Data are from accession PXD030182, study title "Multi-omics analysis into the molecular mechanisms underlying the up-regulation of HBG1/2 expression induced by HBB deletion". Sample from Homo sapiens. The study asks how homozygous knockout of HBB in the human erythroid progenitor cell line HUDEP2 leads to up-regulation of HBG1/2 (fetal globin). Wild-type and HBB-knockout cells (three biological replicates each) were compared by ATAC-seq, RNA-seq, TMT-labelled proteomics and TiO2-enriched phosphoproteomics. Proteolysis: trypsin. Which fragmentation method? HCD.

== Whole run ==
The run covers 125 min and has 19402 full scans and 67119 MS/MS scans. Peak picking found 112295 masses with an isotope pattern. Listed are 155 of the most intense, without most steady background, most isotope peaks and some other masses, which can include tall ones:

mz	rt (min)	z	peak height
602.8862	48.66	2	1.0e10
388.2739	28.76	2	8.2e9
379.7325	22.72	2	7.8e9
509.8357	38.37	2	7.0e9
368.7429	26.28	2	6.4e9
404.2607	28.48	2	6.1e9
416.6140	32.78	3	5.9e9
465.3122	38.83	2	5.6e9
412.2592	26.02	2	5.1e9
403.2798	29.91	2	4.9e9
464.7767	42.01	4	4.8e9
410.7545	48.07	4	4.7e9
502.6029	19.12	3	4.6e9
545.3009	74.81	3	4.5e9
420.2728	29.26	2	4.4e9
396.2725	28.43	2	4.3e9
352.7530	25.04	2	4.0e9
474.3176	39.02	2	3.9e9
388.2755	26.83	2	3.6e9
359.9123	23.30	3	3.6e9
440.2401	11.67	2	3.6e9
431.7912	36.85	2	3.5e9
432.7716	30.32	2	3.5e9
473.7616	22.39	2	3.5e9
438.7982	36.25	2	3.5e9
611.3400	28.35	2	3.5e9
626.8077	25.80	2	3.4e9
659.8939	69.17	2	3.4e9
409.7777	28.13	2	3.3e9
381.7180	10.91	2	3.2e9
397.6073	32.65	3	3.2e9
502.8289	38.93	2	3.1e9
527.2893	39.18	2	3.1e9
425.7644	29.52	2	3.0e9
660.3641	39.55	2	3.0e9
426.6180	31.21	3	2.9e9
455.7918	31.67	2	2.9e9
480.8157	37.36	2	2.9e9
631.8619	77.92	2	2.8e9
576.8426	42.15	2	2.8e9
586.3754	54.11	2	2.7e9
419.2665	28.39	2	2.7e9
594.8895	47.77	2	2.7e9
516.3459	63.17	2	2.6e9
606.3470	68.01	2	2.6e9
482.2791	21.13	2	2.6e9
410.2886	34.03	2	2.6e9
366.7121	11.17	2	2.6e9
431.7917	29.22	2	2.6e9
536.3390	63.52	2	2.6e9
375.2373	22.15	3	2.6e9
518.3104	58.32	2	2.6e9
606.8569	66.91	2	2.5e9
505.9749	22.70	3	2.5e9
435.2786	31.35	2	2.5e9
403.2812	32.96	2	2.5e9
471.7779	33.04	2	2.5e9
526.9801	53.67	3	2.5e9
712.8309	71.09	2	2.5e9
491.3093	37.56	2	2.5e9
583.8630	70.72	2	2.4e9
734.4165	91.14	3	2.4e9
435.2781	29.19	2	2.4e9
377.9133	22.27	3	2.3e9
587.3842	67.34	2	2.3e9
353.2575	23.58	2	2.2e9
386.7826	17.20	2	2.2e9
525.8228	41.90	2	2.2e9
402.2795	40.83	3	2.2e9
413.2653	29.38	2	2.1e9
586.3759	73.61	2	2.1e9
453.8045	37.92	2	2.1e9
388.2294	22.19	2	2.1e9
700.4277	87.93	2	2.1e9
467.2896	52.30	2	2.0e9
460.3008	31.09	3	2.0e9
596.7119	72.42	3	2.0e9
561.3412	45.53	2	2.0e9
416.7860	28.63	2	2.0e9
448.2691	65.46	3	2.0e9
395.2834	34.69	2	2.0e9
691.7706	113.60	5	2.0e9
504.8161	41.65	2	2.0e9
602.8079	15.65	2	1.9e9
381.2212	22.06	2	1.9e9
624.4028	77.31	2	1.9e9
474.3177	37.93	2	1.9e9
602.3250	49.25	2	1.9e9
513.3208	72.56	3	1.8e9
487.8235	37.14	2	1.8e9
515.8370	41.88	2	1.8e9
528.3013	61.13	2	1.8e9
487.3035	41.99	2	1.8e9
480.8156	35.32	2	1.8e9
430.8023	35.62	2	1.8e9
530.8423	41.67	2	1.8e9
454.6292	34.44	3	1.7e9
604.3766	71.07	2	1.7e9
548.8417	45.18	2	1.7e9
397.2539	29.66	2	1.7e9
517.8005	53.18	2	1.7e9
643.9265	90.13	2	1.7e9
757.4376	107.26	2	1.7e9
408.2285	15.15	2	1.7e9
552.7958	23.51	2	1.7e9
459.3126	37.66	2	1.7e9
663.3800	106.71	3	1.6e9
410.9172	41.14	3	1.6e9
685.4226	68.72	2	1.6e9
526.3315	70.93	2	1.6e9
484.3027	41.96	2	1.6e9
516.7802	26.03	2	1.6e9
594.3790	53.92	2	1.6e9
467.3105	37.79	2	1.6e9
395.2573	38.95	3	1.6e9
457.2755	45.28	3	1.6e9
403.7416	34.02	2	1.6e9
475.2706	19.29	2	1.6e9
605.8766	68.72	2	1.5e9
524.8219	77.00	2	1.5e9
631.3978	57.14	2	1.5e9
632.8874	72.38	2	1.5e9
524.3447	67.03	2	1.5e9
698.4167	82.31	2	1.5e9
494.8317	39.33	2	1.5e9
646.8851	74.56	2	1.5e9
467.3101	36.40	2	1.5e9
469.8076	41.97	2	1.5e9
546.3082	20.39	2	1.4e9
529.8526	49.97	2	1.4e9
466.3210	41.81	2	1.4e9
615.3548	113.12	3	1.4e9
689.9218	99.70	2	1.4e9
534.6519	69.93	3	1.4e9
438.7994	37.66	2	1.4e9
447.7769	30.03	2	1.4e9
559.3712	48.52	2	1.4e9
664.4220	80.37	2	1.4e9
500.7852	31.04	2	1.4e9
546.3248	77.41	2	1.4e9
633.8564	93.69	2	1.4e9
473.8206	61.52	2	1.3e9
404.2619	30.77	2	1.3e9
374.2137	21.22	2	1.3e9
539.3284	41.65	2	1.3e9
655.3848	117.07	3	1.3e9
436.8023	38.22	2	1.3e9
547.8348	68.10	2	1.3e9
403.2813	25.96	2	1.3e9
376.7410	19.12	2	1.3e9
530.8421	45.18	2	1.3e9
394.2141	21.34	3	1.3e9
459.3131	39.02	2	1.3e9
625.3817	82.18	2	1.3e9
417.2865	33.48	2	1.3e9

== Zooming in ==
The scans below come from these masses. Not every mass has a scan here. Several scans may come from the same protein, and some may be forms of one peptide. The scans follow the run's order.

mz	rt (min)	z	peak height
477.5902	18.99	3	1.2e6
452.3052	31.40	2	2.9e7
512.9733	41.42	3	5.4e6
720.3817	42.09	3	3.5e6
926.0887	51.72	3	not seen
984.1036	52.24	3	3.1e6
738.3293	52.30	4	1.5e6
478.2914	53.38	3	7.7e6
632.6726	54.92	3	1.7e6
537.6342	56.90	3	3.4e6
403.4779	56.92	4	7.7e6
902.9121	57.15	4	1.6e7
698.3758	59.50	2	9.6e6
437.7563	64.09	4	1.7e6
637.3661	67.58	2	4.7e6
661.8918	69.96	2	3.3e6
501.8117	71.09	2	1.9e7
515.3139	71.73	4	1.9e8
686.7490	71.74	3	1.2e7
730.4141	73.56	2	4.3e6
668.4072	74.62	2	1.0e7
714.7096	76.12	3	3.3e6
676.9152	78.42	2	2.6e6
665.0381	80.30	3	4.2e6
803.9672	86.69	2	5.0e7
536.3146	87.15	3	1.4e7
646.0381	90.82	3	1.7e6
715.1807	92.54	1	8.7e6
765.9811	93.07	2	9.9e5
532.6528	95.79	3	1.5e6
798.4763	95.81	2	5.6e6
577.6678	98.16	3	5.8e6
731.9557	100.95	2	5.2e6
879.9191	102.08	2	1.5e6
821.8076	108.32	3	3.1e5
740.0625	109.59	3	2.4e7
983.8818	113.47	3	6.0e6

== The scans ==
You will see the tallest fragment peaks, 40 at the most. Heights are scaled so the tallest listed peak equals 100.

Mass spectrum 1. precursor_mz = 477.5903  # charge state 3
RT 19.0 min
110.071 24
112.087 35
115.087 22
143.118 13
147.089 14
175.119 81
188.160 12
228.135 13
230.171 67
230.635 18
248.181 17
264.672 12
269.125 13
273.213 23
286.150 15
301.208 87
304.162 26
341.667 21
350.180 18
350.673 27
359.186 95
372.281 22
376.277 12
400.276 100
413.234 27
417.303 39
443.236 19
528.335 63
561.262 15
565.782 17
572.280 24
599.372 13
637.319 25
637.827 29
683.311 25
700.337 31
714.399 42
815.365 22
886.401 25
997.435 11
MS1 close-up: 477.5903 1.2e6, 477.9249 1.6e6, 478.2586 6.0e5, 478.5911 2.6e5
Plausible peptides: {"[+229.1629]-AVQADQERER": "99%"}
From: Leucine-rich repeat-containing protein 59 (LRRC59, Q96AG4)
Explained peaks: 175.119 (y1 +R), 304.162 (y2 +E), 230.635 (y3 2+ +R), 359.186 (y5 2+ +QE), 565.782 (y9 2+), 301.208 (b1 +[+229.1629]-A), 400.276 (b2 +V), 528.335 (b3 +Q), 599.372 (b4 +A), 714.399 (b5 +D), 286.150 (y2-H2O), 443.236 (y3-NH3), 572.280 (y4-NH3), 700.337 (y5-NH3), 350.180 (y5-H2O 2+), 350.673 (y5-NH3 2+), 815.365 (y6-NH3), 886.401 (y7-NH3), 273.213 (a1), 372.281 (a2), 228.135 (internal VQ), 112.087 (imm R-NH3), 230.171 (intact tag)

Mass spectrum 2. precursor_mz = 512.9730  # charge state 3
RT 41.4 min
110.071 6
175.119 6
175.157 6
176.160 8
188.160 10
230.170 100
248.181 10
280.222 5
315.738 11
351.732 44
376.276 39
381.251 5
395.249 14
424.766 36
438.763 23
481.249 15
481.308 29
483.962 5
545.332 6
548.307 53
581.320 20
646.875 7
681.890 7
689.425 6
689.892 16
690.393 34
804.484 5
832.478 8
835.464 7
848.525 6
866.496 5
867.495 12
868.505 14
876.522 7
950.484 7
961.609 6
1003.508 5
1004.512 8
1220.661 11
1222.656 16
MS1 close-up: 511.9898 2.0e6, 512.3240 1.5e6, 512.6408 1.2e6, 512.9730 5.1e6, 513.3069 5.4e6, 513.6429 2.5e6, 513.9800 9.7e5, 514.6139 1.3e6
Plausible peptides: {"[+229.1629]-K[+229.1629]DM[+15.9949]SPQK[+229.1629]": "35%"}
From: Protein cereblon (CRBN, Q96SW2), if the peptide is right
Explained peaks: 376.276 (y1 +K[+229.1629]), 835.464 (y5), 950.484 (y6 +D), 351.732 (b2 2+ +[+229.1629]-K[+229.1629]D), 581.320 (b6 2+), 230.170 (intact tag)

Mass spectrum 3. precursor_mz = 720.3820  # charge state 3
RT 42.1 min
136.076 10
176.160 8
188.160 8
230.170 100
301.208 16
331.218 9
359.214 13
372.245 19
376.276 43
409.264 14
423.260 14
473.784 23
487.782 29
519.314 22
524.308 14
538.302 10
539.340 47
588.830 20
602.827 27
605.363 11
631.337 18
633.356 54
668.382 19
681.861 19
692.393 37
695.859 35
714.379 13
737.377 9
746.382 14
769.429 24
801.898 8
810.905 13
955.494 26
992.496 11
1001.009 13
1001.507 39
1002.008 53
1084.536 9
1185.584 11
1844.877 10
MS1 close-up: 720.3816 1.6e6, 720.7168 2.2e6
Plausible peptides: {"[+229.1629]-EK[+229.1629]EETEGETEYK[+229.1629]": "99%"}
From: Corepressor interacting with RBPJ 1 (CIR1, Q86X95)
Explained peaks: 376.276 (y1 +K[+229.1629]), 539.340 (y2 +Y), 668.382 (y3 +E), 769.429 (y4 +T), 955.494 (y6 +GE), 1084.536 (y7 +E), 1185.584 (y8 +T), 359.214 (b1 +[+229.1629]-E), 423.260 (b3 2+ +K[+229.1629]E), 487.782 (b4 2+ +E), 538.302 (b5 2+ +T), 602.827 (b6 2+ +E), 631.337 (b7 2+ +G), 695.859 (b8 2+ +E), 746.382 (b9 2+ +T), 810.905 (b10 2+ +E), 737.377 (b9-H2O 2+), 801.898 (b10-H2O 2+), 331.218 (a1), 714.379 (precursor-H2O 3+), 136.076 (imm Y), 230.170 (intact tag)

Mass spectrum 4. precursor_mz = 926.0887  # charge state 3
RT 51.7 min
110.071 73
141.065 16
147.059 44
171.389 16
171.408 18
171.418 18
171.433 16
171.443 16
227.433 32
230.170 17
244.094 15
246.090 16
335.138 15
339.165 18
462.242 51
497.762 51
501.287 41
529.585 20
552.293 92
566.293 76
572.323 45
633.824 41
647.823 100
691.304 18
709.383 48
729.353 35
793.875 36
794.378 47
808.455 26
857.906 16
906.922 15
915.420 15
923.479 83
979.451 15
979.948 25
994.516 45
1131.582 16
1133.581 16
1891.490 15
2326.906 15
Plausible peptides: {"[+229.1629]-AAEAHVDAHYYEQNEQPTGTC[+71.0371]AA": "90%"}
From: Adenosine kinase (ADK, P55263)
Explained peaks: 335.138 (y3 +C[+71.0371]AA), 691.304 (y7), 501.287 (b3 +[+229.1629]-AAE), 572.323 (b4 +A), 709.383 (b5 +H), 808.455 (b6 +V), 923.479 (b7 +D), 462.242 (b7 2+), 994.516 (b8 +A), 497.762 (b8 2+), 1131.582 (b9 +H), 566.293 (b9 2+), 647.823 (b10 2+ +Y), 729.353 (b11 2+ +Y), 793.875 (b12 2+ +E), 857.906 (b13 2+ +Q), 979.451 (b15 2+ +NE), 244.094 (internal NE), 246.090 (internal C[+71.0371]A), 110.071 (imm H), 230.170 (intact tag), 794.378 (b12 2+ isotope), 979.948 (b15 2+ isotope)

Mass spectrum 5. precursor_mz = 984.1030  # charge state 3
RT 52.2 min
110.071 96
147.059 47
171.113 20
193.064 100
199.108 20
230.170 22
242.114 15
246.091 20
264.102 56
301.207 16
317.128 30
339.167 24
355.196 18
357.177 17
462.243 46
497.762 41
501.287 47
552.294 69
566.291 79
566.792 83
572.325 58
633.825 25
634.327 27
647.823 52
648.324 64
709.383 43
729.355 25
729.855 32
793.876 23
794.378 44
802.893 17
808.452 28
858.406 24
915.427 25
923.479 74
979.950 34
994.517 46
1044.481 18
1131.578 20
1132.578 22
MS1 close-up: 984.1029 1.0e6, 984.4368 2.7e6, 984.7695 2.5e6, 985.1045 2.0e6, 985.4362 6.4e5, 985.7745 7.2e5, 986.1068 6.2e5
Compared with scan 4, this peptide measures about 174.04 Da heavier. Shared peaks include that scan's b7 2+, b8, b8 2+, b9, b9 2+, b10 2+, b11 2+ and b12 2+.
Plausible peptides: {"[+229.1629]-AAEAHVDAHYYEQNEQPTGTC[+71.0371]AAC[+71.0371]": "90%"}
From: Adenosine kinase (ADK, P55263)
Explained peaks: 193.064 (y1 +C[+71.0371]), 264.102 (y2 +A), 301.207 (b1 +[+229.1629]-A), 501.287 (b3 +AE), 572.325 (b4 +A), 709.383 (b5 +H), 355.196 (b5 2+), 808.452 (b6 +V), 923.479 (b7 +D), 462.243 (b7 2+), 994.517 (b8 +A), 497.762 (b8 2+), 1131.578 (b9 +H), 566.291 (b9 2+), 647.823 (b10 2+ +Y), 729.355 (b11 2+ +Y), 793.876 (b12 2+ +E), 246.091 (y2-H2O), 317.128 (y3-H2O), 171.113 (internal PT-CO), 199.108 (internal PT), 357.177 (internal PTGT), 110.071 (imm H), 230.170 (intact tag), 566.792 (b9 2+ isotope), 648.324 (b10 2+ isotope), 729.855 (b11 2+ isotope), 794.378 (b12 2+ isotope), 1132.578 (b9 isotope)

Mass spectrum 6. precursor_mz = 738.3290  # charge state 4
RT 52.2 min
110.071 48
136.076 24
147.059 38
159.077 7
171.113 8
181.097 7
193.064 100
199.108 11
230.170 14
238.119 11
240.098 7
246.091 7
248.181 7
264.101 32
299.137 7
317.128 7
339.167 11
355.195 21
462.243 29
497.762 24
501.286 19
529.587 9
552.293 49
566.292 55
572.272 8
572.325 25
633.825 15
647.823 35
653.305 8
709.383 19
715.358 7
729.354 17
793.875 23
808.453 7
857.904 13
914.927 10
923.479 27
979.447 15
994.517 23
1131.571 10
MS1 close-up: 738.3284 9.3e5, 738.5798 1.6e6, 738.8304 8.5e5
The same neutral mass as scan 5, in a different charge state and at about the same time. The peaks in common include that scan's b8 2+, b9, b9 2+, b10 2+, b11 2+, b12 2+, y1 and y2.
Plausible peptides: {"[+229.1629]-AAEAHVDAHYYEQNEQPTGTC[+71.0371]AAC[+71.0371]": "90%"}
From: Adenosine kinase (ADK, P55263)
Explained peaks: 193.064 (y1 +C[+71.0371]), 264.101 (y2 +A), 501.286 (b3 +[+229.1629]-AAE), 572.325 (b4 +A), 709.383 (b5 +H), 355.195 (b5 2+), 808.453 (b6 +V), 923.479 (b7 +D), 462.243 (b7 2+), 994.517 (b8 +A), 497.762 (b8 2+), 1131.571 (b9 +H), 566.292 (b9 2+), 647.823 (b10 2+ +Y), 729.354 (b11 2+ +Y), 793.875 (b12 2+ +E), 529.587 (b12 3+), 857.904 (b13 2+ +Q), 572.272 (b13 3+), 914.927 (b14 2+ +N), 979.447 (b15 2+ +E), 653.305 (b15 3+), 246.091 (y2-H2O), 317.128 (y3-H2O), 159.077 (internal TG), 171.113 (internal PT-CO), 181.097 (internal PT-H2O), 199.108 (internal PT), 110.071 (imm H), 136.076 (imm Y), 230.170 (intact tag)

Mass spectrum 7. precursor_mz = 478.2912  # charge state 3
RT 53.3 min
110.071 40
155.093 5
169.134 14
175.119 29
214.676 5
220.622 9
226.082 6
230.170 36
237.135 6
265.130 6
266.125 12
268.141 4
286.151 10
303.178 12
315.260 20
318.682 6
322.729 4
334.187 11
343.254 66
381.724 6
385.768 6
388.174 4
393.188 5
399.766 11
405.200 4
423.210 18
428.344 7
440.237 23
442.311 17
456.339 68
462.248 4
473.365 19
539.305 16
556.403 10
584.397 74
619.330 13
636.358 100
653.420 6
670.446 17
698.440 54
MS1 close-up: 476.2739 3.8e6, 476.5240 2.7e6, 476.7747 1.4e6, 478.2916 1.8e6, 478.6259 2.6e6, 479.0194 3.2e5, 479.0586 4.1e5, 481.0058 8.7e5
Plausible peptides: {"[+229.1629]-IIQNVPVHQR": "99%"}
From: Protein furry homolog-like (FRYL, O94915)
Explained peaks: 175.119 (y1 +R), 303.178 (y2 +Q), 440.237 (y3 +H), 220.622 (y3 2+), 539.305 (y4 +V), 636.358 (y5 +P), 318.682 (y5 2+), 343.254 (b1 +[+229.1629]-I), 456.339 (b2 +I), 584.397 (b3 +Q), 698.440 (b4 +N), 286.151 (y2-NH3), 423.210 (y3-NH3), 619.330 (y5-NH3), 315.260 (a1), 428.344 (a2), 556.403 (a3), 670.446 (a4), 237.135 (internal VH), 266.125 (internal HQ), 334.187 (internal PVH), 462.248 (internal PVHQ), 110.071 (imm H), 230.170 (intact tag)

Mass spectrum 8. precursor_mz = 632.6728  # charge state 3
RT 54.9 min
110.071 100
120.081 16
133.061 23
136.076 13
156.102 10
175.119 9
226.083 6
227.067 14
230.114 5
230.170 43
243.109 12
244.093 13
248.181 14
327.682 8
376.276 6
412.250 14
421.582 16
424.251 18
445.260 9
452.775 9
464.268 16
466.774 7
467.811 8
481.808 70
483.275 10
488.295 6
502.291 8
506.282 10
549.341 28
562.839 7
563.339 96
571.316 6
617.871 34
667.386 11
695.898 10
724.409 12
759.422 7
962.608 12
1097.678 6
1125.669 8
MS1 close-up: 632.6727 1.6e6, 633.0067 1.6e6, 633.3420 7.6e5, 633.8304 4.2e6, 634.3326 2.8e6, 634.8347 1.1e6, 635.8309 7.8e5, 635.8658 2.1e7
Plausible peptides: {"[+229.1629]-FK[+229.1629]VEYHAGGSTQN": "99%"}
From: Adenosine kinase (ADK, P55263)
Explained peaks: 133.061 (y1 +N), 962.608 (b4), 481.808 (b4 2+), 1125.669 (b5 +Y), 563.339 (b5 2+), 667.386 (b7 2+ +HA), 695.898 (b8 2+ +G), 724.409 (b9 2+ +G), 243.109 (y2-H2O), 244.093 (y2-NH3), 1097.678 (a5), 230.114 (internal TQ), 110.071 (imm H), 120.081 (imm F), 136.076 (imm Y), 230.170 (intact tag)

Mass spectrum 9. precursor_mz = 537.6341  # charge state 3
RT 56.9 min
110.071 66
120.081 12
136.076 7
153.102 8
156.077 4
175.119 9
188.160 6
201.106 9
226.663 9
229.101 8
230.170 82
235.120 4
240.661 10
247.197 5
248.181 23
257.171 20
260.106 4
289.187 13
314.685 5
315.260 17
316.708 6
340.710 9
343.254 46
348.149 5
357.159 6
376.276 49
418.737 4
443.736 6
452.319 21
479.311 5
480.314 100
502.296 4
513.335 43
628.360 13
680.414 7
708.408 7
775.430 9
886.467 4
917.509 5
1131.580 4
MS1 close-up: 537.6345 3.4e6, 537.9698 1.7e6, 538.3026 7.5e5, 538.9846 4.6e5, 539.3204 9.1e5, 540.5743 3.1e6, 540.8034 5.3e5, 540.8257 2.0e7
Plausible peptides: {"[+229.1629]-LHPMQFDHK[+229.1629]": "99%"}
From: Mediator of RNA polymerase II transcription subunit 7 (MED7, O43513)
Explained peaks: 376.276 (y1 +K[+229.1629]), 513.335 (y2 +H), 257.171 (y2 2+), 628.360 (y3 +D), 314.685 (y3 2+), 775.430 (y4 +F), 1131.580 (y7 +PMQ), 343.254 (b1 +[+229.1629]-L), 480.314 (b2 +H), 240.661 (b2 2+), 289.187 (b3 2+ +P), 708.408 (b4 +M), 418.737 (b5 2+ +Q), 886.467 (y5-NH3), 443.736 (y5-NH3 2+), 315.260 (a1), 452.319 (a2), 680.414 (a4), 201.106 (internal PM-CO), 229.101 (internal PM), 235.120 (internal HP), 260.106 (internal MQ), 357.159 (internal PMQ), 110.071 (imm H), 120.081 (imm F), 230.170 (intact tag)

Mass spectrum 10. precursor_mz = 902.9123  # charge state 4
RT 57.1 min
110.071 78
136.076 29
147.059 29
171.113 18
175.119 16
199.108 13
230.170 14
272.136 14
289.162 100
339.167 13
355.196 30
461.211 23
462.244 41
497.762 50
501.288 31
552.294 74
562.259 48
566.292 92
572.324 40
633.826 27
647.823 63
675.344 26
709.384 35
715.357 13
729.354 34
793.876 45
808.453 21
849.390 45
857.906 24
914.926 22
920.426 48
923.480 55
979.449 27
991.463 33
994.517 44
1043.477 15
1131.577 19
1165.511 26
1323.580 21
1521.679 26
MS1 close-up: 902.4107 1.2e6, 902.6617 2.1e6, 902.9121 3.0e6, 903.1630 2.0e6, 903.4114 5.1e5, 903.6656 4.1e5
Plausible peptides: {"[+229.1629]-AAEAHVDAHYYEQNEQPTGTC[+71.0371]AAC[+71.0371]ITGDNR selected as M+2": "90%"}
From: Adenosine kinase (ADK, P55263)
Explained peaks: 175.119 (y1 +R), 289.162 (y2 +N), 461.211 (y4 +GD), 562.259 (y5 +T), 675.344 (y6 +I), 849.390 (y7 +C[+71.0371]), 920.426 (y8 +A), 991.463 (y9 +A), 1165.511 (y10 +C[+71.0371]), 1323.580 (y12 +GT), 1521.679 (y14 +PT), 501.288 (b3 +[+229.1629]-AAE), 572.324 (b4 +A), 709.384 (b5 +H), 355.196 (b5 2+), 808.453 (b6 +V), 923.480 (b7 +D), 462.244 (b7 2+), 994.517 (b8 +A), 497.762 (b8 2+), 1131.577 (b9 +H), 566.292 (b9 2+), 647.823 (b10 2+ +Y), 729.354 (b11 2+ +Y), 793.876 (b12 2+ +E), 857.906 (b13 2+ +Q), 914.926 (b14 2+ +N), 979.449 (b15 2+ +E), 1043.477 (b16 2+ +Q), 272.136 (y2-NH3), 171.113 (internal PT-CO), 199.108 (internal PT), 110.071 (imm H), 136.076 (imm Y), 230.170 (intact tag)

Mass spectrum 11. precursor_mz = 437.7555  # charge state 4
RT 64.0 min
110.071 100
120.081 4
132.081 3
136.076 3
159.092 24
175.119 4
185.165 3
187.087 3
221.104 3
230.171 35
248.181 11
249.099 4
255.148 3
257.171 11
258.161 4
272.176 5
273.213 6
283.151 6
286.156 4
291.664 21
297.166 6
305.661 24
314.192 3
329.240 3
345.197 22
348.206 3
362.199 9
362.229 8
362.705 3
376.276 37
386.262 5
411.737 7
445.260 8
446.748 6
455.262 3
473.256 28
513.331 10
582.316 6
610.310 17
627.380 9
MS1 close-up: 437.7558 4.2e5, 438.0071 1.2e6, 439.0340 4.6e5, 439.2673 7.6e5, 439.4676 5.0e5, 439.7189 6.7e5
Plausible peptides: {"[+229.1629]-DQHLVWLNHK[+229.1629]": "99%"}
From: Phosphatidylinositol 3-kinase regulatory subunit gamma (PIK3R3, Q92569)
Explained peaks: 376.276 (y1 +K[+229.1629]), 513.331 (y2 +H), 257.171 (y2 2+), 627.380 (y3 +N), 314.192 (y3 2+), 345.197 (b1 +[+229.1629]-D), 473.256 (b2 +Q), 610.310 (b3 +H), 305.661 (b3 2+), 411.737 (b5 2+ +LV), 455.262 (y5-NH3 2+), 445.260 (a2), 582.316 (a3), 258.161 (internal VW-CO), 286.156 (internal VW), 110.071 (imm H), 159.092 (imm W), 230.171 (intact tag)

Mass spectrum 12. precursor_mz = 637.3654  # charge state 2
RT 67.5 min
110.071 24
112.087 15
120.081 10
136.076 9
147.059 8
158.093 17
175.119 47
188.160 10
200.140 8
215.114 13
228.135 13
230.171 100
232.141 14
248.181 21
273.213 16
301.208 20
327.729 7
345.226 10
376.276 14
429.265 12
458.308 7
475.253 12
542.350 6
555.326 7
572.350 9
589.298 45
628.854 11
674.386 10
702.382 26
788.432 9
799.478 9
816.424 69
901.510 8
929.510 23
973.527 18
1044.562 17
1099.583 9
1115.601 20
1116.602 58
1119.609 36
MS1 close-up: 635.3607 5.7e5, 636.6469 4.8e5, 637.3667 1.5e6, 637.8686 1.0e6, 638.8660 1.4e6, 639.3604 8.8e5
Plausible peptides: {"[+229.1629]-AC[+71.0371]NLNLIGR": "90%"}
From: Protein cereblon (CRBN, Q96SW2)
Explained peaks: 175.119 (y1 +R), 232.141 (y2 +G), 345.226 (y3 +I), 458.308 (y4 +L), 572.350 (y5 +N), 799.478 (y7 +NL), 973.527 (y8 +C[+71.0371]), 301.208 (b1 +[+229.1629]-A), 475.253 (b2 +C[+71.0371]), 589.298 (b3 +N), 702.382 (b4 +L), 816.424 (b5 +N), 929.510 (b6 +L), 158.093 (y1-NH3), 215.114 (y2-NH3), 555.326 (y5-NH3), 273.213 (a1), 674.386 (a4), 788.432 (a5), 901.510 (a6), 628.854 (precursor-NH3 2+), 200.140 (internal NL-CO), 228.135 (internal NL), 112.087 (imm R-NH3), 230.171 (intact tag)

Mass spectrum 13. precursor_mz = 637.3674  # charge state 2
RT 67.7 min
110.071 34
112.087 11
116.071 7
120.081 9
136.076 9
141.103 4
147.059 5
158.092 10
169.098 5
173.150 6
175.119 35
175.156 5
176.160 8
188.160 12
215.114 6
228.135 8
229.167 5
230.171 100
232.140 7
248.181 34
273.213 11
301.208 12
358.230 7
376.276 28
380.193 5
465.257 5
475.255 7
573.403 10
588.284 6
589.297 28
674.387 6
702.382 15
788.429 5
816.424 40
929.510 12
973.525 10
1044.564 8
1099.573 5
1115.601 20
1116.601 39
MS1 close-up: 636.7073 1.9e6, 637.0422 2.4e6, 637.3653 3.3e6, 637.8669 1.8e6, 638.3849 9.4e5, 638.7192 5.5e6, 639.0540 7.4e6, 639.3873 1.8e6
Same precursor as scan 12 and at about the same time. The peaks in common include scan 12's b2, b3, b4, b5, b6, y1, y2 and y8.
Plausible peptides: {"[+229.1629]-AC[+71.0371]NLNLIGR": "90%"}
From: Protein cereblon (CRBN, Q96SW2)
Explained peaks: 175.119 (y1 +R), 232.140 (y2 +G), 973.525 (y8), 301.208 (b1 +[+229.1629]-A), 475.255 (b2 +C[+71.0371]), 589.297 (b3 +N), 702.382 (b4 +L), 816.424 (b5 +N), 929.510 (b6 +L), 158.092 (y1-NH3), 215.114 (y2-NH3), 273.213 (a1), 674.387 (a4), 788.429 (a5), 112.087 (imm R-NH3), 230.171 (intact tag)

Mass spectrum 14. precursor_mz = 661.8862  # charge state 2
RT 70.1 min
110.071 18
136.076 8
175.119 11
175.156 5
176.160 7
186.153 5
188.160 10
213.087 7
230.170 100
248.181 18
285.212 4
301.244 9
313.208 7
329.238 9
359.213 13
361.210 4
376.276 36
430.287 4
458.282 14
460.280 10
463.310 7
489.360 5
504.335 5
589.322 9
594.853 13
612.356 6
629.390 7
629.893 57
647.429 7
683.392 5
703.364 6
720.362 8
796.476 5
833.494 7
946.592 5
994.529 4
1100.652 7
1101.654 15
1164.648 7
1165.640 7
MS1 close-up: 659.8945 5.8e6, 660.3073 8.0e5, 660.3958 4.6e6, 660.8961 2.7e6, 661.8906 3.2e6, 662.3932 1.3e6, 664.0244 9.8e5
Plausible peptides: {"[+229.1629]-VMMEVQK[+229.1629]": "98%"}
From: Mediator of RNA polymerase II transcription subunit 7 (MED7, O43513)
Explained peaks: 376.276 (y1 +K[+229.1629]), 504.335 (y2 +Q), 994.529 (y6), 329.238 (b1 +[+229.1629]-V), 460.280 (b2 +M), 720.362 (b4 +ME), 301.244 (a1), 230.170 (intact tag)

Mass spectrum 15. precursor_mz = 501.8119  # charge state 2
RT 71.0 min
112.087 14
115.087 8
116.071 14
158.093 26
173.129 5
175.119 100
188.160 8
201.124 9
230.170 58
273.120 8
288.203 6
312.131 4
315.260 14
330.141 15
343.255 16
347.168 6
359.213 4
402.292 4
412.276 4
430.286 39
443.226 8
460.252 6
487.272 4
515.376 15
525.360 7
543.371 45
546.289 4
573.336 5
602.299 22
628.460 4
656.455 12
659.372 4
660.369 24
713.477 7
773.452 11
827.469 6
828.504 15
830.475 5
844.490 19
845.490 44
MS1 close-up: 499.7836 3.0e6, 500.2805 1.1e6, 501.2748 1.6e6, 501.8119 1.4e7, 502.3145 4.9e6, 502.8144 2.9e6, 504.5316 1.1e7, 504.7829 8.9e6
Plausible peptides: {"[+229.1629]-LSLIGDR": "99%"}
From: Protein furry homolog-like (FRYL, O94915)
Explained peaks: 175.119 (y1 +R), 347.168 (y3 +GD), 460.252 (y4 +I), 573.336 (y5 +L), 660.369 (y6 +S), 343.255 (b1 +[+229.1629]-L), 430.286 (b2 +S), 543.371 (b3 +L), 656.455 (b4 +I), 713.477 (b5 +G), 828.504 (b6 +D), 158.093 (y1-NH3), 273.120 (y2-NH3), 330.141 (y3-NH3), 443.226 (y4-NH3), 412.276 (b2-H2O), 525.360 (b3-H2O), 315.260 (a1), 402.292 (a2), 515.376 (a3), 628.460 (a4), 173.129 (internal SL-CO), 201.124 (internal SL), 112.087 (imm R-NH3), 230.170 (intact tag)

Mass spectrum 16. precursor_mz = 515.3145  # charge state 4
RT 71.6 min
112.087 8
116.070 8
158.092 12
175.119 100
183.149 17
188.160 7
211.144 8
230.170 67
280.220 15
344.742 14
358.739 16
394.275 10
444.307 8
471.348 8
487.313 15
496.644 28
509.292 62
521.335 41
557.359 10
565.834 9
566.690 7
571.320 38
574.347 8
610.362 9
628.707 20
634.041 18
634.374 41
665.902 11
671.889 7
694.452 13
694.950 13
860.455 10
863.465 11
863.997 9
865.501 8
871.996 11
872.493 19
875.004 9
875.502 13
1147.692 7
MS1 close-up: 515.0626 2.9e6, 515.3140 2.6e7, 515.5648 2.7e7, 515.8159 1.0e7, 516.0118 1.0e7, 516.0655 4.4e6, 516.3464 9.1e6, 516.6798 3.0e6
Plausible peptides: {"[+229.1629]-K[+229.1629]EWDLK[+229.1629]PIADR": "99%"}
From: Delta-1-pyrroline-5-carboxylate dehydrogenase, mitochondrial (ALDH4A1, P30038)
Explained peaks: 175.119 (y1 +R), 571.320 (y5), 521.335 (y7 2+ +LK[+229.1629]), 671.889 (y9 2+ +WD), 358.739 (b2 2+ +[+229.1629]-K[+229.1629]E), 509.292 (b4 2+ +WD), 565.834 (b5 2+ +L), 496.644 (b6 3+ +K[+229.1629]), 566.690 (b8 3+ +PI), 628.707 (b10 3+ +AD), 158.092 (y1-NH3), 183.149 (internal PI-CO), 211.144 (internal PI), 471.348 (internal LK[+229.1629]), 112.087 (imm R-NH3), 230.170 (intact tag)

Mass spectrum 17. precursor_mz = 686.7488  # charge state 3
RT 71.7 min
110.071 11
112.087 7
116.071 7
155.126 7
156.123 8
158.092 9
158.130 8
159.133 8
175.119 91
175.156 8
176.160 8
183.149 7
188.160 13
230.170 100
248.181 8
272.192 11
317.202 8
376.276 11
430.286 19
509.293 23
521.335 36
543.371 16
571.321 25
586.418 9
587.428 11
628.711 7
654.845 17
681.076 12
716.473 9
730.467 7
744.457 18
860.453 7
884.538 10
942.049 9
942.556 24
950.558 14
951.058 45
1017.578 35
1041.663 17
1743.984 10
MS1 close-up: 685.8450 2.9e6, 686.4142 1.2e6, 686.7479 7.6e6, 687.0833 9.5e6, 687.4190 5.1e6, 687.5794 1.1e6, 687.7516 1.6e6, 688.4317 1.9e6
The same neutral mass as scan 16, at another charge and at about the same time. Shared peaks include scan 16's b4 2+, y1, y5 and y7 2+.
Plausible peptides: {"[+229.1629]-K[+229.1629]EWDLK[+229.1629]PIADR": "99%"}
From: Delta-1-pyrroline-5-carboxylate dehydrogenase, mitochondrial (ALDH4A1, P30038)
Explained peaks: 175.119 (y1 +R), 571.321 (y5), 1041.663 (y7 +LK[+229.1629]), 521.335 (y7 2+), 587.428 (b1 +[+229.1629]-K[+229.1629]), 716.473 (b2 +E), 1017.578 (b4 +WD), 509.293 (b4 2+), 744.457 (b6 2+ +LK[+229.1629]), 942.556 (b10 2+), 158.092 (y1-NH3), 884.538 (b3-H2O), 681.076 (precursor-NH3 3+), 112.087 (imm R-NH3), 230.170 (intact tag)

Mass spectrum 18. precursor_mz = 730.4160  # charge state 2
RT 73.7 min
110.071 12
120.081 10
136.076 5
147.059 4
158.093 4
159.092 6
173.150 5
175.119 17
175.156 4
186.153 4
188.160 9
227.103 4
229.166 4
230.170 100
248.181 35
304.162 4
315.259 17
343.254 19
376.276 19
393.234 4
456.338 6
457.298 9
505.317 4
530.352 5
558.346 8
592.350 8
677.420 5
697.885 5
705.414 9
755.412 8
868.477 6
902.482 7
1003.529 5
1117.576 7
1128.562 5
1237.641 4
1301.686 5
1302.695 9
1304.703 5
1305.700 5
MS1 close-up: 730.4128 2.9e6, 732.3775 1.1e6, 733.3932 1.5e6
Plausible peptides: {"[+229.1629]-INTFYSEK[+229.1629]": "99%"}
From: Solute carrier family 53 member 1 (XPR1, Q9UBH6)
Explained peaks: 376.276 (y1 +K[+229.1629]), 505.317 (y2 +E), 592.350 (y3 +S), 755.412 (y4 +Y), 902.482 (y5 +F), 1003.529 (y6 +T), 1117.576 (y7 +N), 343.254 (b1 +[+229.1629]-I), 457.298 (b2 +N), 558.346 (b3 +T), 705.414 (b4 +F), 868.477 (b5 +Y), 315.259 (a1), 530.352 (a3), 677.420 (a4), 120.081 (imm F), 136.076 (imm Y), 230.170 (intact tag)

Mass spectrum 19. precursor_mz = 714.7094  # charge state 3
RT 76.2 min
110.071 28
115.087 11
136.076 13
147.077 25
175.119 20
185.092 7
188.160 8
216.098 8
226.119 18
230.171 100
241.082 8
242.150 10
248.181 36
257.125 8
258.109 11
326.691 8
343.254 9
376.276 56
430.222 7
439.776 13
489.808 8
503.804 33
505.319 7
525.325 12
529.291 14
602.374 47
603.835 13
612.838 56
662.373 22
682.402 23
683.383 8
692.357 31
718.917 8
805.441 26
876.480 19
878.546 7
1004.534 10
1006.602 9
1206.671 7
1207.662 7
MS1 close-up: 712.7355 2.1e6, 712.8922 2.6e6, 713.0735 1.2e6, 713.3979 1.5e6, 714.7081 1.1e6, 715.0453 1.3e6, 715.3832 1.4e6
Plausible peptides: {"[+229.1629]-RHEILQW[+31.9898]VLQTDSQQ": "90%"}
From: Leucine-rich repeat-containing protein 59 (LRRC59, Q96AG4)
Explained peaks: 147.077 (y1 +Q), 326.691 (b3 2+ +[+229.1629]-RHE), 878.546 (b5 +IL), 439.776 (b5 2+), 1006.602 (b6 +Q), 503.804 (b6 2+), 612.838 (b7 2+ +W[+31.9898]), 662.373 (b8 2+ +V), 718.917 (b9 2+ +L), 257.125 (y2-H2O), 258.109 (y2-NH3), 505.319 (b2-H2O), 1206.671 (b7-H2O), 603.835 (b7-H2O 2+), 110.071 (imm H), 230.171 (intact tag)

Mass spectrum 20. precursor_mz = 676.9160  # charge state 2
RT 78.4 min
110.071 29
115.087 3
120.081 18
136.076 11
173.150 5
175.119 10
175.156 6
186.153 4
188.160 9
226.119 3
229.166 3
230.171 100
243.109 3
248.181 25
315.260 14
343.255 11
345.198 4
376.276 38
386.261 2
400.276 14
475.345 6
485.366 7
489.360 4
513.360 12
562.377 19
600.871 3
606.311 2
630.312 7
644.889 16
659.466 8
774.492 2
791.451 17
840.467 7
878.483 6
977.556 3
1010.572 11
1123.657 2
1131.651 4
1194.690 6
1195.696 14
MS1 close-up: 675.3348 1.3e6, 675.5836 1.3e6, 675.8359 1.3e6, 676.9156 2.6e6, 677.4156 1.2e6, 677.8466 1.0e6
Plausible peptides: {"[+229.1629]-IGLYDSVK[+229.1629]": "99%"}
From: Dicarboxylate carrier SLC25A8 (UCP2, P55851) (or a close relative)
Explained peaks: 376.276 (y1 +K[+229.1629]), 475.345 (y2 +V), 562.377 (y3 +S), 840.467 (y5 +YD), 1010.572 (y7 +GL), 343.255 (b1 +[+229.1629]-I), 400.276 (b2 +G), 513.360 (b3 +L), 791.451 (b5 +YD), 878.483 (b6 +S), 977.556 (b7 +V), 315.260 (a1), 485.366 (a3), 136.076 (imm Y), 230.171 (intact tag)

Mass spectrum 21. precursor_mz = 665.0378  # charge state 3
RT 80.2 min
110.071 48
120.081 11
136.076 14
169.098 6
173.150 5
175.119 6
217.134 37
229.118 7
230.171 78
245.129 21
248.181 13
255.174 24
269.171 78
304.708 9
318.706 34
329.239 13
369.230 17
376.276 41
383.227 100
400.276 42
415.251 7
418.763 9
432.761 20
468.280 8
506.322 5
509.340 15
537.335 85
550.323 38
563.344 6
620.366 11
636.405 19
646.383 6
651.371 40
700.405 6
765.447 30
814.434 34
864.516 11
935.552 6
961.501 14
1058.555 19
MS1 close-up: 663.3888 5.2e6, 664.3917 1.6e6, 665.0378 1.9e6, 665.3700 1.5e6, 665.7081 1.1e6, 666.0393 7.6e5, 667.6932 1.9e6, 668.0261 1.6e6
Plausible peptides: {"[+229.1629]-VAHVEVAPFYTC[+71.0371]K[+229.1629]": "90%"}
From: Solute carrier family 53 member 1 (XPR1, Q9UBH6)
Explained peaks: 376.276 (y1 +K[+229.1629]), 550.323 (y2 +C[+71.0371]), 651.371 (y3 +T), 814.434 (y4 +Y), 961.501 (y5 +F), 1058.555 (y6 +P), 329.239 (b1 +[+229.1629]-V), 400.276 (b2 +A), 537.335 (b3 +H), 269.171 (b3 2+), 636.405 (b4 +V), 318.706 (b4 2+), 765.447 (b5 +E), 383.227 (b5 2+), 864.516 (b6 +V), 432.761 (b6 2+), 935.552 (b7 +A), 468.280 (b7 2+), 509.340 (a3), 169.098 (internal AP), 217.134 (internal PF-CO), 229.118 (internal VE), 245.129 (internal PF), 110.071 (imm H), 120.081 (imm F), 136.076 (imm Y), 230.171 (intact tag)

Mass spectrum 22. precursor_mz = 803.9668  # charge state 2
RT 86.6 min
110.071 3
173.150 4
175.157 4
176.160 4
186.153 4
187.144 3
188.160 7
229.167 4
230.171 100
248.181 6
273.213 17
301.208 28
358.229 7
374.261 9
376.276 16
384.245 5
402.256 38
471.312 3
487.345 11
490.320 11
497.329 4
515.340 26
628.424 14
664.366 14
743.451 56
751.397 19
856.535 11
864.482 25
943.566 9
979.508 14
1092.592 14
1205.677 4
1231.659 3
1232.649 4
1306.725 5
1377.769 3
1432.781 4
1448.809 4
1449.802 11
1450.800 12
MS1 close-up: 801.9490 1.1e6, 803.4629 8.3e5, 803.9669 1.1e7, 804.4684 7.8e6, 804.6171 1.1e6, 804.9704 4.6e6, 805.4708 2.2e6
Plausible peptides: {"[+229.1629]-ATILDLSC[+71.0371]NK[+229.1629]": "90%"}
From: Leucine-rich repeat-containing protein 59 (LRRC59, Q96AG4)
Explained peaks: 376.276 (y1 +K[+229.1629]), 490.320 (y2 +N), 664.366 (y3 +C[+71.0371]), 751.397 (y4 +S), 864.482 (y5 +L), 979.508 (y6 +D), 1092.592 (y7 +L), 1205.677 (y8 +I), 1306.725 (y9 +T), 301.208 (b1 +[+229.1629]-A), 402.256 (b2 +T), 515.340 (b3 +I), 628.424 (b4 +L), 743.451 (b5 +D), 856.535 (b6 +L), 943.566 (b7 +S), 1231.659 (b9 +C[+71.0371]N), 384.245 (b2-H2O), 497.329 (b3-H2O), 273.213 (a1), 374.261 (a2), 487.345 (a3), 230.171 (intact tag)

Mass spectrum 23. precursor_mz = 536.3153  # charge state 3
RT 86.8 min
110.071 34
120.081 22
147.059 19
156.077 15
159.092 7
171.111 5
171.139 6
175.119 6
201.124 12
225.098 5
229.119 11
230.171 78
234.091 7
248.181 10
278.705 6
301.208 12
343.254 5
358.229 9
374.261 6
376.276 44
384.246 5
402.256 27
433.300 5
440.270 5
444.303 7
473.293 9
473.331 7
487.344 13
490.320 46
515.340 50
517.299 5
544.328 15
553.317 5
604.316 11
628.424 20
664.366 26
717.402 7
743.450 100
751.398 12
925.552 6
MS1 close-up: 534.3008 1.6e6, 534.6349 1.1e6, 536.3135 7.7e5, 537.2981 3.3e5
Same neutral mass as scan 22, in a different charge state and at about the same time. Recurring here: that scan's b2, b3, b4, b5, y1, y2, y3 and y4.
Plausible peptides: {"[+229.1629]-ATILDLSC[+71.0371]NK[+229.1629]": "90%"}
From: Leucine-rich repeat-containing protein 59 (LRRC59, Q96AG4)
Explained peaks: 376.276 (y1 +K[+229.1629]), 490.320 (y2 +N), 664.366 (y3 +C[+71.0371]), 751.398 (y4 +S), 301.208 (b1 +[+229.1629]-A), 402.256 (b2 +T), 515.340 (b3 +I), 628.424 (b4 +L), 743.450 (b5 +D), 473.293 (y2-NH3), 384.246 (b2-H2O), 925.552 (b7-H2O), 374.261 (a2), 487.344 (a3), 201.124 (internal LS), 229.119 (internal LD), 230.171 (intact tag)

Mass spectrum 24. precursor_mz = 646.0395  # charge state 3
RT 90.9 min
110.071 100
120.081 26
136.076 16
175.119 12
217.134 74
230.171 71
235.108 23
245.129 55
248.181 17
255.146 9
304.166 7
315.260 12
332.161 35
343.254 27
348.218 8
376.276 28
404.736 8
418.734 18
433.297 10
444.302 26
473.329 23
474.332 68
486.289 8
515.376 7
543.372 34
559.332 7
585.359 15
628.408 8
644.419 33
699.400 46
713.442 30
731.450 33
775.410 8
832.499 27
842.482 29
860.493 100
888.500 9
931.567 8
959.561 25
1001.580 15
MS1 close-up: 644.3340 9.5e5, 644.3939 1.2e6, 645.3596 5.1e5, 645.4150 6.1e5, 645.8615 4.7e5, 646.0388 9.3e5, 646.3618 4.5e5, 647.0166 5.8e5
Plausible peptides: {"[+229.1629]-QAGVNHVLIFELNPR": "99%"}
From: Solute carrier family 53 member 1 (XPR1, Q9UBH6)
Explained peaks: 175.119 (y1 +R), 775.410 (y6), 888.500 (y7 +I), 1001.580 (y8 +L), 486.289 (b3 +[+229.1629]-QAG), 585.359 (b4 +V), 699.400 (b5 +N), 418.734 (b6 2+ +H), 255.146 (y2-NH3), 110.071 (imm H), 120.081 (imm F), 230.171 (intact tag)

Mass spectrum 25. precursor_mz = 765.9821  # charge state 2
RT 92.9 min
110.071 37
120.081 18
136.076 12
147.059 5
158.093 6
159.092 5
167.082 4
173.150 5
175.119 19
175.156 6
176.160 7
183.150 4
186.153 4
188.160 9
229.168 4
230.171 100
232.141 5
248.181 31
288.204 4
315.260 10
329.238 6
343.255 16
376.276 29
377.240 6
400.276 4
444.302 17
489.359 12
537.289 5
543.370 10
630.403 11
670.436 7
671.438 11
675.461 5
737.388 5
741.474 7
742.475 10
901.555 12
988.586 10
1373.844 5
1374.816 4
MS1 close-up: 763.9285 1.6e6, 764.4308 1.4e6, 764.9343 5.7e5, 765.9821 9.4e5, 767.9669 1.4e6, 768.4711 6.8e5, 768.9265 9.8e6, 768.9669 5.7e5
Plausible peptides: {"[+229.1629]-LTVSPESVLK[+229.1629]": "99%"}
From: Adenosine kinase (ADK, P55263)
Explained peaks: 376.276 (y1 +K[+229.1629]), 489.359 (y2 +L), 675.461 (y4 +SV), 901.555 (y6 +PE), 988.586 (y7 +S), 343.255 (b1 +[+229.1629]-L), 444.302 (b2 +T), 543.370 (b3 +V), 630.403 (b4 +S), 315.260 (a1), 230.171 (intact tag)

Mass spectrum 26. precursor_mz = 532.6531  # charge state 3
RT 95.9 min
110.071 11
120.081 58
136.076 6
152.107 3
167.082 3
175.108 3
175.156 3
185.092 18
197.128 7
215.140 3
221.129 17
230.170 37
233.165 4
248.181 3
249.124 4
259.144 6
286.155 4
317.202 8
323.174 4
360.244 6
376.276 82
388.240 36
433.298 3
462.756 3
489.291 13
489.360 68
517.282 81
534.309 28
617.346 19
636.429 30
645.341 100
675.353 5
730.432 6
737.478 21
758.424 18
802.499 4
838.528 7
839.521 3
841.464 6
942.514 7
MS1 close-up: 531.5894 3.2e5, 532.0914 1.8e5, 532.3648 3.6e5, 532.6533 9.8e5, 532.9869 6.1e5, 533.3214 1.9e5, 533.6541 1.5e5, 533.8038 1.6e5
Plausible peptides: {"[+229.1629]-SAEQLTTFLK[+229.1629]": "99%"}
From: Protein furry homolog-like (FRYL, O94915)
Explained peaks: 376.276 (y1 +K[+229.1629]), 489.360 (y2 +L), 636.429 (y3 +F), 737.478 (y4 +T), 838.528 (y5 +T), 317.202 (b1 +[+229.1629]-S), 388.240 (b2 +A), 517.282 (b3 +E), 645.341 (b4 +Q), 758.424 (b5 +L), 841.464 (b6-H2O), 942.514 (b7-H2O), 360.244 (a2), 489.291 (a3), 617.346 (a4), 730.432 (a5), 197.128 (internal LT-H2O), 215.140 (internal LT), 221.129 (internal TF-CO), 249.124 (internal TF), 120.081 (imm F), 230.170 (intact tag)

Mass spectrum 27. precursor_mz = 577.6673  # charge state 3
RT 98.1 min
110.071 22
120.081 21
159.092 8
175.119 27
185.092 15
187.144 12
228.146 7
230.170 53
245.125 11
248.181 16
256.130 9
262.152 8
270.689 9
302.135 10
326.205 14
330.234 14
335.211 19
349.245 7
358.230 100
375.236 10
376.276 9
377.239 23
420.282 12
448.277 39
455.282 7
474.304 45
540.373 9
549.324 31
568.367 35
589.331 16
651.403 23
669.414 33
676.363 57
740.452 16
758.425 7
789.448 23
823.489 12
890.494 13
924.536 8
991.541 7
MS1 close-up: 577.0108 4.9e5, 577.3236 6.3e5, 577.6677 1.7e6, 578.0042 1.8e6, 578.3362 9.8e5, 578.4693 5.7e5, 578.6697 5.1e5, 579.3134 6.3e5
Plausible peptides: {"[+229.1629]-QPLTATTLSDVLSR": "99%"}
From: Protein furry homolog-like (FRYL, O94915)
Explained peaks: 175.119 (y1 +R), 262.152 (y2 +S), 375.236 (y3 +L), 474.304 (y4 +V), 589.331 (y5 +D), 676.363 (y6 +S), 789.448 (y7 +L), 890.494 (y8 +T), 991.541 (y9 +T), 358.230 (b1 +[+229.1629]-Q), 455.282 (b2 +P), 568.367 (b3 +L), 669.414 (b4 +T), 740.452 (b5 +A), 245.125 (y2-NH3), 651.403 (b4-H2O), 823.489 (b6-H2O), 924.536 (b7-H2O), 330.234 (a1), 540.373 (a3), 302.135 (internal SDV), 230.170 (intact tag)

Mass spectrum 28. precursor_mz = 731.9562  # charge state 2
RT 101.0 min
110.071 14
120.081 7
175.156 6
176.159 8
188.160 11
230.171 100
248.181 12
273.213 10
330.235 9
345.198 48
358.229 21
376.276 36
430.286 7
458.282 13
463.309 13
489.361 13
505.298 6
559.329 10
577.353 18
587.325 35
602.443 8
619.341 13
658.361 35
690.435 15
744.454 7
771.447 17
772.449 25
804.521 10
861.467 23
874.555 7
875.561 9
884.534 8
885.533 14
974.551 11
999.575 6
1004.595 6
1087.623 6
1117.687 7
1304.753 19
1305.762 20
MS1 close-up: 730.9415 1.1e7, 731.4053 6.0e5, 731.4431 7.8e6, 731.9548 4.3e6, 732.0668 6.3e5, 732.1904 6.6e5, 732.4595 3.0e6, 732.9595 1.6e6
Plausible peptides: {"[+229.1629]-QFNLEIIK[+229.1629]": "99%"}
From: Protein furry homolog-like (FRYL, O94915)
Explained peaks: 376.276 (y1 +K[+229.1629]), 489.361 (y2 +I), 602.443 (y3 +I), 358.229 (b1 +[+229.1629]-Q), 505.298 (b2 +F), 619.341 (b3 +N), 861.467 (b5 +LE), 974.551 (b6 +I), 330.235 (a1), 120.081 (imm F), 230.171 (intact tag)

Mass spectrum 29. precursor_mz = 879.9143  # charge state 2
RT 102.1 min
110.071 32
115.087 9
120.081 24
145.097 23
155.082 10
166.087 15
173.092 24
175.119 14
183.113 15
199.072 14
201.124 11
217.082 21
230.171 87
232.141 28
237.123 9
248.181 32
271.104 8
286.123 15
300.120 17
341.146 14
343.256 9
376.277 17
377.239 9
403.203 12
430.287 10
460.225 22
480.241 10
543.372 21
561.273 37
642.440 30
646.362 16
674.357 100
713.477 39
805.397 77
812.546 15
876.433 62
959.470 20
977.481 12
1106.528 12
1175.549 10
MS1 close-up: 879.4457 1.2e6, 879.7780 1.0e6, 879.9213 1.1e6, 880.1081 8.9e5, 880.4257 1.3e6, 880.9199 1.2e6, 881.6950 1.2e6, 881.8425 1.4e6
Plausible peptides: {"[+229.1629]-DDTIMATESEVTAF": "90%"}
From: Adenosine kinase (ADK, P55263)
Explained peaks: 166.087 (y1 +F), 237.123 (y2 +A), 460.225 (b2 +[+229.1629]-DD), 561.273 (b3 +T), 674.357 (b4 +I), 805.397 (b5 +M), 876.433 (b6 +A), 977.481 (b7 +T), 1106.528 (b8 +E), 959.470 (b7-H2O), 1175.549 (b9-H2O), 646.362 (a4), 145.097 (internal AT-CO), 155.082 (internal AT-H2O), 173.092 (internal AT), 183.113 (internal VT-H2O), 199.072 (internal DT-H2O), 201.124 (internal VT), 217.082 (internal DT), 120.081 (imm F), 230.171 (intact tag)

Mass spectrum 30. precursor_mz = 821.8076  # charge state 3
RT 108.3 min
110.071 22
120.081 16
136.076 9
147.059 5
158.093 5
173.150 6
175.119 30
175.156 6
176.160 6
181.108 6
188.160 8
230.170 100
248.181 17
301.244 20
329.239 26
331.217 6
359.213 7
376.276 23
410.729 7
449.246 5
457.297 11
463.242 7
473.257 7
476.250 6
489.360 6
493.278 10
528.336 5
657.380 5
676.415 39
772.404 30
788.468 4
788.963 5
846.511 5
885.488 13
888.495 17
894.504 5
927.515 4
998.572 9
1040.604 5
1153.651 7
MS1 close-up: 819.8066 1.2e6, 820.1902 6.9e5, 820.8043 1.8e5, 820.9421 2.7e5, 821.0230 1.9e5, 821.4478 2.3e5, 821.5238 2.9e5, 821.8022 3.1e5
Plausible peptides: {"[+229.1629]-VQAEDLLYGK[+229.1629]PDGAFLIR": "99%"}
From: Phosphatidylinositol 3-kinase regulatory subunit gamma (PIK3R3, Q92569)
Explained peaks: 175.119 (y1 +R), 676.415 (y6), 888.495 (y8 +PD), 846.511 (y13 2+), 329.239 (b1 +[+229.1629]-V), 457.297 (b2 +Q), 528.336 (b3 +A), 657.380 (b4 +E), 772.404 (b5 +D), 885.488 (b6 +L), 998.572 (b7 +L), 788.468 (b10 2+ +YGK[+229.1629]), 894.504 (b12 2+ +PD), 158.093 (y1-NH3), 301.244 (a1), 120.081 (imm F), 136.076 (imm Y), 230.170 (intact tag), 788.963 (b10 2+ isotope)

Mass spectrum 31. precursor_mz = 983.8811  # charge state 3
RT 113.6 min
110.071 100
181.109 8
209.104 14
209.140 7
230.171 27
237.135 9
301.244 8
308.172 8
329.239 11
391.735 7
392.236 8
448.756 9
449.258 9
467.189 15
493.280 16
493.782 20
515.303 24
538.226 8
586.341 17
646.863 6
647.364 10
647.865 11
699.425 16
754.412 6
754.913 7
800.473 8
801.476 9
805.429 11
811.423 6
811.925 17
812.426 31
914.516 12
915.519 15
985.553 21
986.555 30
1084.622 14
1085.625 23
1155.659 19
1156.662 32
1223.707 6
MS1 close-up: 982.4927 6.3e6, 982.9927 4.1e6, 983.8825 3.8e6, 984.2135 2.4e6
Plausible peptides: {"[+229.1629]-EEIFGPVLSVYVYPDDK[+229.1629]YK[+229.1629] selected as M+1": "60%", "[+229.1629]-EGVRWRVMAIQDFK[+229.1629]PFENLR": "10%"}
From: Delta-1-pyrroline-5-carboxylate dehydrogenase, mitochondrial (ALDH4A1, P30038), if the peptide is right
Explained peaks, taking the likeliest candidate: 1223.707 (y6), 805.429 (b5), 230.171 (intact tag)

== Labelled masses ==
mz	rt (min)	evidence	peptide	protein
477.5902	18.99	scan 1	[+229.1629]-AVQADQERER	LRRC59
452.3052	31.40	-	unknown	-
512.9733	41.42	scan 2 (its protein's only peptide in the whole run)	[+229.1629]-K[+229.1629]DM[+15.9949]SPQK[+229.1629] (only a guess)	CRBN, if the peptide is right (rests on one peptide)
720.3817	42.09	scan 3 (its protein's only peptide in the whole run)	[+229.1629]-EK[+229.1629]EETEGETEYK[+229.1629]	CIR1 (rests on one peptide)
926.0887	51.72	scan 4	[+229.1629]-AAEAHVDAHYYEQNEQPTGTC[+71.0371]AA	ADK
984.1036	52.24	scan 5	[+229.1629]-AAEAHVDAHYYEQNEQPTGTC[+71.0371]AAC[+71.0371]	ADK
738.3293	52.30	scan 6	[+229.1629]-AAEAHVDAHYYEQNEQPTGTC[+71.0371]AAC[+71.0371]	ADK
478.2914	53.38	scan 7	[+229.1629]-IIQNVPVHQR	FRYL
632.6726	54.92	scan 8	[+229.1629]-FK[+229.1629]VEYHAGGSTQN	ADK
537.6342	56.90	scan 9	[+229.1629]-LHPMQFDHK[+229.1629]	MED7
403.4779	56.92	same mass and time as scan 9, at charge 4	[+229.1629]-LHPMQFDHK[+229.1629]	MED7
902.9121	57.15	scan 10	[+229.1629]-AAEAHVDAHYYEQNEQPTGTC[+71.0371]AAC[+71.0371]ITGDNR selected as M+2	ADK
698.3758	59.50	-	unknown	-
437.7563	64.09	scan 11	[+229.1629]-DQHLVWLNHK[+229.1629]	PIK3R3
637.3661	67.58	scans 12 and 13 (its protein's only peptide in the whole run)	[+229.1629]-AC[+71.0371]NLNLIGR	CRBN (rests on one peptide)
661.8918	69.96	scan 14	[+229.1629]-VMMEVQK[+229.1629]	MED7
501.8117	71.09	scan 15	[+229.1629]-LSLIGDR	FRYL
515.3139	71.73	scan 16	[+229.1629]-K[+229.1629]EWDLK[+229.1629]PIADR	ALDH4A1
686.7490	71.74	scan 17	[+229.1629]-K[+229.1629]EWDLK[+229.1629]PIADR	ALDH4A1
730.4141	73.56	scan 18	[+229.1629]-INTFYSEK[+229.1629]	XPR1
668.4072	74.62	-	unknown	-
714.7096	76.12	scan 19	[+229.1629]-RHEILQW[+31.9898]VLQTDSQQ	LRRC59
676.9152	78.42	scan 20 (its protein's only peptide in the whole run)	[+229.1629]-IGLYDSVK[+229.1629]	UCP2 (or a close relative) (rests on one peptide)
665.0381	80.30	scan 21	[+229.1629]-VAHVEVAPFYTC[+71.0371]K[+229.1629]	XPR1
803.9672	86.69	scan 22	[+229.1629]-ATILDLSC[+71.0371]NK[+229.1629]	LRRC59
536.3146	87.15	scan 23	[+229.1629]-ATILDLSC[+71.0371]NK[+229.1629]	LRRC59
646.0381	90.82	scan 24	[+229.1629]-QAGVNHVLIFELNPR	XPR1
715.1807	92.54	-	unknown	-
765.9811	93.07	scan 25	[+229.1629]-LTVSPESVLK[+229.1629]	ADK
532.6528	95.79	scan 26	[+229.1629]-SAEQLTTFLK[+229.1629]	FRYL
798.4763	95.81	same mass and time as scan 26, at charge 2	[+229.1629]-SAEQLTTFLK[+229.1629]	FRYL
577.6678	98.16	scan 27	[+229.1629]-QPLTATTLSDVLSR	FRYL
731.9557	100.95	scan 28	[+229.1629]-QFNLEIIK[+229.1629]	FRYL
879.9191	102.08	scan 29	[+229.1629]-DDTIMATESEVTAF	ADK
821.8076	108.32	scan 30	[+229.1629]-VQAEDLLYGK[+229.1629]PDGAFLIR	PIK3R3
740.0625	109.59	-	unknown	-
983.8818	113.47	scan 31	[+229.1629]-EEIFGPVLSVYVYPDDK[+229.1629]YK[+229.1629] selected as M+1 (uncertain)	ALDH4A1, if the peptide is right

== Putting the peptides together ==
- Scans 1, 19, 22 and 23: 3 peptides of Leucine-rich repeat-containing protein 59 (LRRC59, Q96AG4). These scans cover residues 41-50, 150-159 and 293-307 of its 307 residues.
- Scans 4, 5, 6, 8, 10, 25 and 29: 6 peptides of Adenosine kinase (ADK, P55263). These scans cover residues 73-85, 120-149, 189-198 and 286-299 of its 362 residues.
- Scans 7, 15, 26, 27 and 28: 5 peptides of Protein furry homolog-like (FRYL, O94915). These scans cover residues 1051-1060, 1780-1789, 1838-1851, 1944-1950 and 2221-2228 of its 3013 residues.
- Scans 9 and 14: 2 peptides of Mediator of RNA polymerase II transcription subunit 7 (MED7, O43513). These scans cover residues 67-75 and 137-143 of its 233 residues.
- Scans 11 and 30: 2 peptides of Phosphatidylinositol 3-kinase regulatory subunit gamma (PIK3R3, Q92569). These scans cover residues 310-319 and 366-383 of its 461 residues.
- Scans 18, 21 and 24: 3 peptides of Solute carrier family 53 member 1 (XPR1, Q9UBH6). These scans cover residues 69-76, 177-189 and 294-308 of its 696 residues.